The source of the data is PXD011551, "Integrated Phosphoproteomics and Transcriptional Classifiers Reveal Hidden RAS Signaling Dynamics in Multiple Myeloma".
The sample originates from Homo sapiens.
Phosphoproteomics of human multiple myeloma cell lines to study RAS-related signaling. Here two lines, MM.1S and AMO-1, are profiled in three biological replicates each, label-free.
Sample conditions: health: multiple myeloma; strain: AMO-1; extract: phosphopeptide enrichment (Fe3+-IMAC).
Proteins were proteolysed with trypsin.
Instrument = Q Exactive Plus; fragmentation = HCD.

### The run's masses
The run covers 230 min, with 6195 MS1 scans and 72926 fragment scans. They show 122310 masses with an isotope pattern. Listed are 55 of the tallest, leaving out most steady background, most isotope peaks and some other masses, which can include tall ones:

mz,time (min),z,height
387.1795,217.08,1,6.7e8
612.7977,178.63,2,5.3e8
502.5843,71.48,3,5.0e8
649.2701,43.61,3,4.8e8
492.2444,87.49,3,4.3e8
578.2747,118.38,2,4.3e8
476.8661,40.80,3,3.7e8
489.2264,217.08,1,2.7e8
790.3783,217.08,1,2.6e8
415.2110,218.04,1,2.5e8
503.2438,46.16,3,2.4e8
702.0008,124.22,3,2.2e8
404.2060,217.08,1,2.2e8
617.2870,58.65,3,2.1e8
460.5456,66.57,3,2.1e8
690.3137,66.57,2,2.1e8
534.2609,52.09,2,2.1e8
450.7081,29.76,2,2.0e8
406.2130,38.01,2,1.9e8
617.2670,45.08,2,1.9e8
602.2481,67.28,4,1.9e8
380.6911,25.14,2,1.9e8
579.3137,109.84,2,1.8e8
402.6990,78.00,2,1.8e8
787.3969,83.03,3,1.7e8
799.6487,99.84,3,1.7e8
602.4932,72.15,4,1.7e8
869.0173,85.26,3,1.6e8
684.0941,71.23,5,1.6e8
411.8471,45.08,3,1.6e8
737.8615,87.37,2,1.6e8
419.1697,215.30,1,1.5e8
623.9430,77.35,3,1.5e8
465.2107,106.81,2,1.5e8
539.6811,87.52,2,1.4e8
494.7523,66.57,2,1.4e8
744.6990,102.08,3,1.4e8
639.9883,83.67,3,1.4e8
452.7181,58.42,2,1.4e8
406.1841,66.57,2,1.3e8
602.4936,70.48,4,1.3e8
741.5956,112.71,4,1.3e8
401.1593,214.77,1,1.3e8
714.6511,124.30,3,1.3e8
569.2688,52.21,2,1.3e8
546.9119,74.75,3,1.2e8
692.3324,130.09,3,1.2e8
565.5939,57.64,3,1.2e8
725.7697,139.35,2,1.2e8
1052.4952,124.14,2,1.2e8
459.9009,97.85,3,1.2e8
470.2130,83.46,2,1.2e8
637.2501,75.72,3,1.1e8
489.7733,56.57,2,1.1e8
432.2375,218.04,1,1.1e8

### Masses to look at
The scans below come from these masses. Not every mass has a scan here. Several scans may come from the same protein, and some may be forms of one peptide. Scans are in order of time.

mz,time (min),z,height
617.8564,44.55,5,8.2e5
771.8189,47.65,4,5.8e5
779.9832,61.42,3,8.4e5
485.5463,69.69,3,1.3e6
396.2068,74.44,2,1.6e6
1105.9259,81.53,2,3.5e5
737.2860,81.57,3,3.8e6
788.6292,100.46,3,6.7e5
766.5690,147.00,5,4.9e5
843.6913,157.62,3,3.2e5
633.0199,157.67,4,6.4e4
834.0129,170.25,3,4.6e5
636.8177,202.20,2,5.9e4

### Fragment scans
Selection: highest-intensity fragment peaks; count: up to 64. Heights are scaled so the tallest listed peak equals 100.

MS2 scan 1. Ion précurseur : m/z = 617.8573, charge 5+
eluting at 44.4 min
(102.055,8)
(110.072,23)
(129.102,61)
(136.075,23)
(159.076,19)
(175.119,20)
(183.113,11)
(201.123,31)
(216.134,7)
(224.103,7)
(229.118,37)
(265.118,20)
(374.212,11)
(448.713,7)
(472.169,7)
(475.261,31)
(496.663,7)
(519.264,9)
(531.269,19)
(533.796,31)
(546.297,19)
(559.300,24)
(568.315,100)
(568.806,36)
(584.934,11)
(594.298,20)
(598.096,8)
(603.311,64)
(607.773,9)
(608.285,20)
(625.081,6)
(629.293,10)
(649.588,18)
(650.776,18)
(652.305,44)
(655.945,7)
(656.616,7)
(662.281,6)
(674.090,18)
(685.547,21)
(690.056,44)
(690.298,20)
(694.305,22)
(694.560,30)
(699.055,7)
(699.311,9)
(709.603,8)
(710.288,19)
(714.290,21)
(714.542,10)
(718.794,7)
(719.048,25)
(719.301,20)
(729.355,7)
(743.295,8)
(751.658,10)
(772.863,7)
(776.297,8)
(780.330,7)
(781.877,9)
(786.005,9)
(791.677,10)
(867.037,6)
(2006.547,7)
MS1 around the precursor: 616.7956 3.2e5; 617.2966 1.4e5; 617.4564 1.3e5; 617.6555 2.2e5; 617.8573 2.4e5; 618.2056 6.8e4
Marked peaks: y1 +R at 175.119, y3 +AQ at 374.212, y4 +T at 475.261, y5 +A at 546.297, b2 +ID at 229.118, y7-NH3 at 729.355, y11-H3PO4²⁺ at 603.311, a2 at 201.123, imm(E) at 102.055, imm(H) at 110.072
Rank 1: IDASKNEEDEGHSNSS[+79.9663]PRHS[+79.9663]EAATAQR at M+2 - tentative, 50%
From: Heterogeneous nuclear ribonucleoprotein D0 (HNRNPD, Q14103), if the peptide is right

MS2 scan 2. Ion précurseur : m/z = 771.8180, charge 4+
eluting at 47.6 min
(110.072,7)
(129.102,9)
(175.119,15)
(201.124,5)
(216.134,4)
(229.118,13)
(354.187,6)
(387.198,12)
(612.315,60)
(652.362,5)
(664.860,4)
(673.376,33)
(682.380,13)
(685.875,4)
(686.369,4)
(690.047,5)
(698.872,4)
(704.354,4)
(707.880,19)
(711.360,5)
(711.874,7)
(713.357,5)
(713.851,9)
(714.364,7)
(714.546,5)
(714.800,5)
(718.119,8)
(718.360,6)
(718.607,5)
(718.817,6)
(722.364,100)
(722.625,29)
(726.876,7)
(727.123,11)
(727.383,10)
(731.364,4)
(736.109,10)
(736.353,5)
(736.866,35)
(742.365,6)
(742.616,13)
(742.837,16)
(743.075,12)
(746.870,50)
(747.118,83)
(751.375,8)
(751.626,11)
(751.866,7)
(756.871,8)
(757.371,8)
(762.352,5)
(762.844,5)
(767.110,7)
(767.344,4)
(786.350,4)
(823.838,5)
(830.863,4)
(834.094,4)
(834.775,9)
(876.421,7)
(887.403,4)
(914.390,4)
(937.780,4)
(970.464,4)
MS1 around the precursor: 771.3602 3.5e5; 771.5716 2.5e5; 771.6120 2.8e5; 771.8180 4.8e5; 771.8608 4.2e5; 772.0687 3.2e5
Marked peaks: y1 +R at 175.119, y9 at 970.464, y11²⁺ +PR at 612.315, b2 +ID at 229.118, b8 at 887.403, y15-H3PO4²⁺ at 830.863, a2 at 201.124, imm(H) at 110.072
Rank 1: IDASKNEEDEGHS[+79.9663]NSS[+79.9663]PRHSEAATAQR at M+1 - speculative, 20%; or IDASKNEEDEGHSNS[+79.9663]S[+79.9663]PRHSEAATAQR at M+1 - speculative, 10%; or IDAS[+79.9663]KNEEDEGHSNSS[+79.9663]PRHSEAATAQR at M+1 - speculative, 5%
The doubt is over which residue is modified.
From: Heterogeneous nuclear ribonucleoprotein D0 (HNRNPD, Q14103), if the peptide is right

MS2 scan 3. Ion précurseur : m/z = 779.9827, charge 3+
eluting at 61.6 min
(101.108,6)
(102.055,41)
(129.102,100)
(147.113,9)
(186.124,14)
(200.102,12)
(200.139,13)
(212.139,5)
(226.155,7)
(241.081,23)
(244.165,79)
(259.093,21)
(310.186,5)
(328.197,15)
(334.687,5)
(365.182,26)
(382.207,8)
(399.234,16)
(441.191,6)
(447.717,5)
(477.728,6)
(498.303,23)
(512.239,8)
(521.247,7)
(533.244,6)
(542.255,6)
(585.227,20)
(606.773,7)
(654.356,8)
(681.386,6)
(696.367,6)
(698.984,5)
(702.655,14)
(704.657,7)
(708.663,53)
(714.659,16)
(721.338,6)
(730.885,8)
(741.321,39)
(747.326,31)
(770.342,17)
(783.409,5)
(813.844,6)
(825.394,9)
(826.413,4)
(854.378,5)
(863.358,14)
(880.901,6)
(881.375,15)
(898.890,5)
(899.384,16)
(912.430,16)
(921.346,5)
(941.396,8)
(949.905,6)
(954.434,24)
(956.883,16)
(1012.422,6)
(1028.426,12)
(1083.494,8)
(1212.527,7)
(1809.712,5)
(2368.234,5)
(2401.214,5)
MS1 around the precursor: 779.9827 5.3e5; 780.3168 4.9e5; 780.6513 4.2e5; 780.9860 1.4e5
Marked peaks: y1 +K at 147.113, y2 +P at 244.165, y5 +SSS[+79.9663] at 585.227, y7 +GK at 770.342, y8 +E at 899.384, y9 +E at 1028.426, b2 +KA at 200.139, b3 +Q at 328.197, b4 +A at 399.234, b5 +V at 498.303, y1-H2O at 129.102, y2-H2O at 226.155, y8-H2O at 881.375, y8-H2O²⁺ at 441.191, y17-H3PO4²⁺ at 956.883, b3-H2O at 310.186, b4-NH3 at 382.207, b7-H3PO4 at 696.367, b9-H3PO4²⁺ at 477.728, b10-H3PO4 at 1083.494, b10-H3PO4²⁺ at 542.255, b11-H3PO4 at 1212.527, b11-H3PO4²⁺ at 606.773, a1 at 101.108, parent-H3PO4³⁺ at 747.326, internal GK at 186.124, internal AQ at 200.102, internal EE-H2O at 241.081, internal EE at 259.093, imm(E) at 102.055
Rank 1: KAQAVS[+79.9663]EEEEEEEGKSSS[+79.9663]PK - fair, 70%; or KAQAVS[+79.9663]EEEEEEEGKS[+79.9663]SSPK - speculative, 15%; or KAQAVS[+79.9663]EEEEEEEGKSS[+79.9663]SPK - speculative, 10%
The doubt is over which residue is modified.
From: ATP-dependent RNA helicase DDX24 (DDX24, Q9GZR7)

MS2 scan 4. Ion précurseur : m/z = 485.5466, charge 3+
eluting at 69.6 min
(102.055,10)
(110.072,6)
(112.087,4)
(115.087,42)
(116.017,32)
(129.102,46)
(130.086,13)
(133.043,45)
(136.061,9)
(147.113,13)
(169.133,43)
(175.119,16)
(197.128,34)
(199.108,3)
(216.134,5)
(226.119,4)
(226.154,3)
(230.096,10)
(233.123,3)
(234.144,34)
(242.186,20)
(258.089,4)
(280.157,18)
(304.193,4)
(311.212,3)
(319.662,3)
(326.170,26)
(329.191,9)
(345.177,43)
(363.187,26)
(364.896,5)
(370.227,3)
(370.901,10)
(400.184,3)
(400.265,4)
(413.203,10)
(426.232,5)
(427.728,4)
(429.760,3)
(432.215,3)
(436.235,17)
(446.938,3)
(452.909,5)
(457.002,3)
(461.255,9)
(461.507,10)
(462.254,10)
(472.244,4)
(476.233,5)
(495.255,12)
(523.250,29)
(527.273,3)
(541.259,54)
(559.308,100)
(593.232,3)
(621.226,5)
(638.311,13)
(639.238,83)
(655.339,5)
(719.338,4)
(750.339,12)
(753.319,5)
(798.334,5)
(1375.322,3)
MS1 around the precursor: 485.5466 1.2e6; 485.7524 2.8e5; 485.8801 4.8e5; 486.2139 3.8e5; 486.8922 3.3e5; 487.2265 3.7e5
Marked peaks: y1 +K at 147.113, y2 +S at 234.144, y3 +E at 363.187, y4 +V at 462.254, y5 +P at 559.308, y5²⁺ at 280.157, y6 +C[+57.0215] at 719.338, b2 +KL at 242.186, b5 +S[+79.9663]DD at 639.238, y1-H2O at 129.102, y1-NH3 at 130.086, y2-H2O at 216.134, y3-H2O at 345.177, y7-NH3²⁺ at 400.184, b4-H3PO4 at 426.232, b5-H3PO4 at 541.259, b5-H2O at 621.226, b6-H3PO4 at 638.311, b6-H3PO4²⁺ at 319.662, internal PV-CO at 169.133, internal PV at 197.128, internal PC[+57.0215]-CO at 230.096, internal PC[+57.0215] at 258.089, internal PVE at 326.170, internal PVES at 413.203, imm(E) at 102.055, imm(C(cam)) at 133.043
Rank 1: KLS[+79.9663]DDPC[+57.0215]PVESK - firm, 99%
From: Mediator of RNA polymerase II transcription subunit 14 (MED14, O60244)

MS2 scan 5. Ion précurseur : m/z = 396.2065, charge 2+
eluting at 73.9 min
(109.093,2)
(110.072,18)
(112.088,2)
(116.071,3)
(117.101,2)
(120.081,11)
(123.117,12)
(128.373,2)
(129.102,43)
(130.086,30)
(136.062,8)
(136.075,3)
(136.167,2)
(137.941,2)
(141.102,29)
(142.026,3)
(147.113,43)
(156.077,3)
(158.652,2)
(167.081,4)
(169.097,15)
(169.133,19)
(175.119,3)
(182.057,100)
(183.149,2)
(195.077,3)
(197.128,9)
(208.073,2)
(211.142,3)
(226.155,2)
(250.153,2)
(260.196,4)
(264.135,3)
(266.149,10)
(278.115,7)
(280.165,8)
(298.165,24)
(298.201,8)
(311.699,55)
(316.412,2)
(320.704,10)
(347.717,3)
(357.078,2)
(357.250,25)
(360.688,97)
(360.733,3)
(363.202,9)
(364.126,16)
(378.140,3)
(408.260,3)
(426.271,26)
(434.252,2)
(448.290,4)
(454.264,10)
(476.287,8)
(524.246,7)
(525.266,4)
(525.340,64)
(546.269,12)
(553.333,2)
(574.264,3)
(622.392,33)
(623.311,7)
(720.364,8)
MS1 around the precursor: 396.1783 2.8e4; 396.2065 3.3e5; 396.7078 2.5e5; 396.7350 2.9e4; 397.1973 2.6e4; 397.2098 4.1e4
Marked peaks: y1 +K at 147.113, y2 +L at 260.196, y3 +P at 357.250, y4 +S[+79.9663] at 524.246, y5 +V at 623.311, y6 +P at 720.364, y6²⁺ at 360.688, b2 +AP at 169.097, y1-H2O at 129.102, y1-NH3 at 130.086, y4-H3PO4 at 426.271, y5-H3PO4 at 525.340, y6-H3PO4 at 622.392, y6-H3PO4²⁺ at 311.699, b3-H2O at 250.153, a2 at 141.102, internal PV-CO at 169.133, internal PL-CO at 183.149, internal PV at 197.128, internal PL at 211.142, internal PVS[+79.9663] at 364.126, internal S[+79.9663]PL at 378.140, internal PVS[+79.9663]PL at 574.264
Rank 1: APVS[+79.9663]PLK - firm, 99%
From: Ribosomal protein S6 kinase beta-2 (RPS6KB2, Q9UBS0)

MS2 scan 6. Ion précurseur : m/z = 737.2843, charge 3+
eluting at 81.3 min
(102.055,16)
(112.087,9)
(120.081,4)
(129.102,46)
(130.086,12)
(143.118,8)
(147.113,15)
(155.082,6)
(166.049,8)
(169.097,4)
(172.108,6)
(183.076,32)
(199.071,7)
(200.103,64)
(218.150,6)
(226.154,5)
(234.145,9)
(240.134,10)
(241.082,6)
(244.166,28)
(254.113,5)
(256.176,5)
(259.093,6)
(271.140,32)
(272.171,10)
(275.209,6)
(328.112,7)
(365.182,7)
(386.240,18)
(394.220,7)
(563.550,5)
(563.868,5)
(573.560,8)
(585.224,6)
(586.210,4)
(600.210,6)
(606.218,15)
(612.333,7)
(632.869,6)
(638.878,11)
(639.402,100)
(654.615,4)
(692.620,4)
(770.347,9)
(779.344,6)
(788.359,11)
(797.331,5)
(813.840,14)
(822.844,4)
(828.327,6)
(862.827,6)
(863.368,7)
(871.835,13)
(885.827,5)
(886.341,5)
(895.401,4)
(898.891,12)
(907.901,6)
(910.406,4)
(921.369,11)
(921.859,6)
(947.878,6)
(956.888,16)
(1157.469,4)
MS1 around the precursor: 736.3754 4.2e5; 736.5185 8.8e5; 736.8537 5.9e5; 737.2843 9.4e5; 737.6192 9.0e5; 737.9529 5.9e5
Marked peaks: y1 +K at 147.113, y2 +P at 244.166, y5 +SSS[+79.9663] at 585.224, y7 +GK at 770.347, y10 +EEE at 1157.469, b2 +AQ at 200.103, b3 +A at 271.140, y1-H2O at 129.102, y1-NH3 at 130.086, y2-H2O at 226.154, y15-H3PO4²⁺ at 871.835, y16-H3PO4²⁺ at 921.369, y17-H3PO4²⁺ at 956.888, b2-NH3 at 183.076, b3-NH3 at 254.113, a2 at 172.108, imm(E) at 102.055
Rank 1: AQAVS[+79.9663]EEEEEEEGKSSS[+79.9663]PK - tentative, 40%; or AQAVS[+79.9663]EEEEEEEGKS[+79.9663]SSPK - speculative, 20%; or AQAVS[+79.9663]EEEEEEEGKSS[+79.9663]SPK - speculative, 15%; or AQAVSEEEEEEEGKS[+79.9663]SS[+79.9663]PK - speculative, 5%
The doubt is over which residue is modified.
From: ATP-dependent RNA helicase DDX24 (DDX24, Q9GZR7)

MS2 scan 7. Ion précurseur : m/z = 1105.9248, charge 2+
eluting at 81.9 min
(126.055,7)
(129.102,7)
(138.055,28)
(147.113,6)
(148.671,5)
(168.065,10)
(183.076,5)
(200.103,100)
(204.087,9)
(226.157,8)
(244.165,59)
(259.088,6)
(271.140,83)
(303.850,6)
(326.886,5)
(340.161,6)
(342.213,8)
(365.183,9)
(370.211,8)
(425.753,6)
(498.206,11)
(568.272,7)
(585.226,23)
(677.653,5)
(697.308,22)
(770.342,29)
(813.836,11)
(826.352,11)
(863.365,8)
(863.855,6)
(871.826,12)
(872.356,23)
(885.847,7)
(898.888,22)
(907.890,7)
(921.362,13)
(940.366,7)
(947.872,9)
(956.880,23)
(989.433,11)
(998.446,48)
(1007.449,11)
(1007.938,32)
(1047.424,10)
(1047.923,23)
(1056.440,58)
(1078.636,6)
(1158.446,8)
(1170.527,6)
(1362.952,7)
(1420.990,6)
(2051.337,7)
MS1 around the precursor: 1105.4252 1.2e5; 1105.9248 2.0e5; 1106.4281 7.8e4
Marked peaks: y1 +K at 147.113, y2 +P at 244.165, y5 +SSS[+79.9663] at 585.226, y7 +GK at 770.342, b2 +AQ at 200.103, b3 +A at 271.140, b4 +V at 370.211, y1-H2O at 129.102, y2-H2O at 226.157, y15-H3PO4²⁺ at 871.826, y16-H3PO4²⁺ at 921.362, y17-H3PO4²⁺ at 956.880, b2-NH3 at 183.076, b6-H3PO4 at 568.272, b7-H3PO4 at 697.308, b8-H3PO4 at 826.352, a4 at 342.213, parent-H3PO4²⁺ at 1056.440
Rank 1: AQAVS[+79.9663]EEEEEEEGKSSS[+79.9663]PK at M+1 - fair, 80%; or AQAVS[+79.9663]EEEEEEEGKS[+79.9663]SSPK at M+1 - speculative, 10%; or AQAVS[+79.9663]EEEEEEEGKSS[+79.9663]SPK at M+1 - speculative, 5%
The doubt is over which residue is modified.
From: ATP-dependent RNA helicase DDX24 (DDX24, Q9GZR7)

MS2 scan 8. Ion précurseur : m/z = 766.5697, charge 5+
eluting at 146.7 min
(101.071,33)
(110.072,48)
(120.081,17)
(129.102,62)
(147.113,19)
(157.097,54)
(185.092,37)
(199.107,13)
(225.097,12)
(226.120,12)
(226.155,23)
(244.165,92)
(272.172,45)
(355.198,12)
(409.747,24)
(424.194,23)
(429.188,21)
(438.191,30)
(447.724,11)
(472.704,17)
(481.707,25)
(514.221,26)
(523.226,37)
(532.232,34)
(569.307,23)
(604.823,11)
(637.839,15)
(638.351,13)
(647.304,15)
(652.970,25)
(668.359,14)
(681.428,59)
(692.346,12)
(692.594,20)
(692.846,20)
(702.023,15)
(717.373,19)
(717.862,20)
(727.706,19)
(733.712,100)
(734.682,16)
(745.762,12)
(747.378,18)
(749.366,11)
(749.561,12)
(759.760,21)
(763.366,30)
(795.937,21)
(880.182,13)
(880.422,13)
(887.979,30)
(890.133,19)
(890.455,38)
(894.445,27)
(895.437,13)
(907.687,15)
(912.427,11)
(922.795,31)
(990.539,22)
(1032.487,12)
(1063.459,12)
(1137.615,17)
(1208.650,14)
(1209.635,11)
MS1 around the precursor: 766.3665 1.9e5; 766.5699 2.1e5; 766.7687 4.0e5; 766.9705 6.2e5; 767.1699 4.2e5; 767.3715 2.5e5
Marked peaks: y1 +K at 147.113, y2 +P at 244.165, y6 at 681.428, y7²⁺ +H at 409.747, y9 +GD at 990.539, y10 +F at 1137.615, y10²⁺ at 569.307, y11 +A at 1208.650, y11²⁺ at 604.823, y15²⁺ at 795.937, y17²⁺ +PS at 887.979, y25³⁺ at 890.455, y26³⁺ +P at 922.795, b2 +SP at 185.092, b5 +QNS at 514.221, b8²⁺ +HSH at 438.191, b9²⁺ +S at 481.707, b10 +T at 1063.459, b10²⁺ at 532.232, y1-H2O at 129.102, y2-H2O at 226.155, y3-NH3 at 355.198, b8-H2O²⁺ at 429.188, b9-H2O²⁺ at 472.704, b10-H2O²⁺ at 523.226, a2 at 157.097, internal TP at 199.107, internal SH at 225.097, internal PQ at 226.120, imm(Q) at 101.071, imm(H) at 110.072, imm(F) at 120.081
Rank 1: SPQNSHSHSTPSSSVRPNS[+79.9663]PSPTALAFGDHPIVQPK - tentative, 45%; or SPQNSHSHSTPS[+79.9663]SSVRPNSPSPTALAFGDHPIVQPK - speculative, 15%; or SPQNSHSHSTPSS[+79.9663]SVRPNSPSPTALAFGDHPIVQPK - speculative, 10%; or SPQNSHSHSTPSSS[+79.9663]VRPNSPSPTALAFGDHPIVQPK - speculative, 10%
The doubt is over which residue is modified.
From: Serine/threonine-protein kinase tousled-like 1 (TLK1, Q9UKI8), if the peptide is right

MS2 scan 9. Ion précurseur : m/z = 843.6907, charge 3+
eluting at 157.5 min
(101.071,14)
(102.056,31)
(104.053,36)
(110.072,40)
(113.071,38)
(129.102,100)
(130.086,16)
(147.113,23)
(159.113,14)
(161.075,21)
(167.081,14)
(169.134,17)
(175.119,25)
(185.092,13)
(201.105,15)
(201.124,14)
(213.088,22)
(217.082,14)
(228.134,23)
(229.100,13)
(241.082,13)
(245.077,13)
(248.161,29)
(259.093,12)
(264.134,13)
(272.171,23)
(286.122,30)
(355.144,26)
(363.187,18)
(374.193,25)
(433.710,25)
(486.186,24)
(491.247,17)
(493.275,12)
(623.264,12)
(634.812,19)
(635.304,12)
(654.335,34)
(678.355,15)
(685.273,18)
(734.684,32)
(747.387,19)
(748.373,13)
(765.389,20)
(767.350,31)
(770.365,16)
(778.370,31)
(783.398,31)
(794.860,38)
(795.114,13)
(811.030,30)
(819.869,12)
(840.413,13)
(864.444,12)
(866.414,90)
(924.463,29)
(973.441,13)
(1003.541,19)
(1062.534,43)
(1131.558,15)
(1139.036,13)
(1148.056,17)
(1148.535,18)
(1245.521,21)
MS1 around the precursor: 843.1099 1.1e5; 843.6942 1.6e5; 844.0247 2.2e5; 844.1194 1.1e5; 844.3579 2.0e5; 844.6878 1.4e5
Marked peaks: y1 +R at 175.119, y2 +P at 272.171, y6 at 654.335, y8 +PD at 866.414, y8²⁺ at 433.710, y10 +PV at 1062.534, y18²⁺ at 973.441, b2 +MP at 229.100, b3 +G at 286.122, y11-H3PO4 at 1131.558, y12-H3PO4²⁺ at 634.812, y15-H3PO4²⁺ at 783.398, y16-H3PO4²⁺ at 840.413, y18-H3PO4²⁺ at 924.463, b5-H3PO4 at 486.186, b13-H3PO4²⁺ at 685.273, a2 at 201.105, parent-H3PO4³⁺ at 811.030, imm(M) at 104.053, imm(H) at 110.072
Rank 1: MPGMS[+79.9663]PANPSLHS[+79.9663]PVPDASHSPR - firm, 99%
From: Mediator of RNA polymerase II transcription subunit 14 (MED14, O60244)

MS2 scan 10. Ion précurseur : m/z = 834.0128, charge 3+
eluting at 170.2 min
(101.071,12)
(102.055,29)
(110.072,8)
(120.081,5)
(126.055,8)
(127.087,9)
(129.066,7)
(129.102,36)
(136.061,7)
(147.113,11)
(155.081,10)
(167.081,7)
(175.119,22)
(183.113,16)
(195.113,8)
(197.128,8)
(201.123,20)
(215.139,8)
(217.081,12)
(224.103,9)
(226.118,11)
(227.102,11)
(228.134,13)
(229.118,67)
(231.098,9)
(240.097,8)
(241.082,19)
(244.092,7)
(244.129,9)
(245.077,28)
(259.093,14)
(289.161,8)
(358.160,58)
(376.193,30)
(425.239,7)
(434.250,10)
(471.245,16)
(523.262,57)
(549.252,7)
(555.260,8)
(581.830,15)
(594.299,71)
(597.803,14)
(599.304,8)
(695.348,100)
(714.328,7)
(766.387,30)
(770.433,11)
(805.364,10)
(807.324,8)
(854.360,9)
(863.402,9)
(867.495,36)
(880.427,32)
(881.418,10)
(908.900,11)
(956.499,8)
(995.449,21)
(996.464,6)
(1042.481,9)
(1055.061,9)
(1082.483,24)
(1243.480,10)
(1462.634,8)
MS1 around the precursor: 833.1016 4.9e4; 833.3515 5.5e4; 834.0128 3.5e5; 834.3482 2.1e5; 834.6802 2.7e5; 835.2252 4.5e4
Marked peaks: y1 +R at 175.119, y2 +N at 289.161, y3 +S at 376.193, y4 +F at 523.262, y5 +A at 594.299, y6 +T at 695.348, y7 +A at 766.387, y8 +N at 880.427, y9 +D at 995.449, y10 +S at 1082.483, b2 +LD at 229.118, b3 +E at 358.160, b4 +L at 471.245, b5 +Q at 599.304, b6 +D at 714.328, y8-NH3 at 863.402, b15-H3PO4²⁺ at 854.360, a2 at 201.123, internal DE-CO at 217.081, internal QD at 244.092, internal DK at 244.129, internal DE at 245.077, imm(Q) at 101.071, imm(E) at 102.055, imm(F) at 120.081
Rank 1: LDELQDKS[+79.9663]ES[+79.9663]LSDNATAFSNR - good, 95%
From: Vesicle-associated membrane protein 4 (VAMP4, O75379)

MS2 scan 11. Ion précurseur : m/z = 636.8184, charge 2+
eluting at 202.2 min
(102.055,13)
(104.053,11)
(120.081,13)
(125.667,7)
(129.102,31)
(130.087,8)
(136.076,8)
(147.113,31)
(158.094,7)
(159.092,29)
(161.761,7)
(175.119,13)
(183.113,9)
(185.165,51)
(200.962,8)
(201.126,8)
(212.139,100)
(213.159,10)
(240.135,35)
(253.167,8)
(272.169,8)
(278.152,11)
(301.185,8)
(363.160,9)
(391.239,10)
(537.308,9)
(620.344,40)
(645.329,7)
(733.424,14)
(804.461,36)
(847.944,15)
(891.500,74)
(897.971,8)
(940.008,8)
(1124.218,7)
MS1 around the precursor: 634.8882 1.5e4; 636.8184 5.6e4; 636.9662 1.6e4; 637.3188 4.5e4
Marked peaks: y1 +K at 147.113, y2 +M at 278.152, y3 +L at 391.239, y5 +TQ at 620.344, y6 +L at 733.424, y7 +A at 804.461, y8 +S at 891.500, y1-H2O at 129.102, y1-NH3 at 130.087, y10-H3PO4²⁺ at 537.308, imm(M) at 104.053
Rank 1: TS[+79.9663]LSALTQLMK - good, 90%; or T[+79.9663]SLSALTQLMK - speculative, 5%
The doubt is over which residue is modified.
From: Syntaxin-binding protein 3 (STXBP3, O00186)

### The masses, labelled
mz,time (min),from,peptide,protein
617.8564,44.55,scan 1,IDASKNEEDEGHSNSS[+79.9663]PRHS[+79.9663]EAATAQR at M+2 (uncertain),"HNRNPD, if the peptide is right"
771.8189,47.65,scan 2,IDASKNEEDEGHS[+79.9663]NSS[+79.9663]PRHSEAATAQR at M+1 (only a guess),"HNRNPD, if the peptide is right"
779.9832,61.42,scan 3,KAQAVS[+79.9663]EEEEEEEGKSSS[+79.9663]PK (site uncertain),DDX24
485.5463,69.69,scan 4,KLS[+79.9663]DDPC[+57.0215]PVESK,MED14
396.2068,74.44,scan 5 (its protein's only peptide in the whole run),APVS[+79.9663]PLK,RPS6KB2 (rests on one peptide)
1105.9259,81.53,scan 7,AQAVS[+79.9663]EEEEEEEGKSSS[+79.9663]PK at M+1 (site uncertain),DDX24
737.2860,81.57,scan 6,AQAVS[+79.9663]EEEEEEEGKSSS[+79.9663]PK (site uncertain),DDX24
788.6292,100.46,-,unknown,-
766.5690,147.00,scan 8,SPQNSHSHSTPSSSVRPNS[+79.9663]PSPTALAFGDHPIVQPK (only a guess),"TLK1, if the peptide is right"
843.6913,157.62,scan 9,MPGMS[+79.9663]PANPSLHS[+79.9663]PVPDASHSPR,MED14
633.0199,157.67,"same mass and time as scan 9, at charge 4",MPGMS[+79.9663]PANPSLHS[+79.9663]PVPDASHSPR,MED14
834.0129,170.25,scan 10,LDELQDKS[+79.9663]ES[+79.9663]LSDNATAFSNR,VAMP4
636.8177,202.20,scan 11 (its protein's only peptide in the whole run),TS[+79.9663]LSALTQLMK (site uncertain),STXBP3 (rests on one peptide)

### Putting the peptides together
- Scans 3, 6 and 7: 2 peptides of ATP-dependent RNA helicase DDX24 (DDX24, Q9GZR7). These scans cover residues 77-96 of its 859 residues.
- Scans 4 and 9: 2 peptides of Mediator of RNA polymerase II transcription subunit 14 (MED14, O60244). These scans cover residues 615-626 and 1124-1146 of its 1454 residues.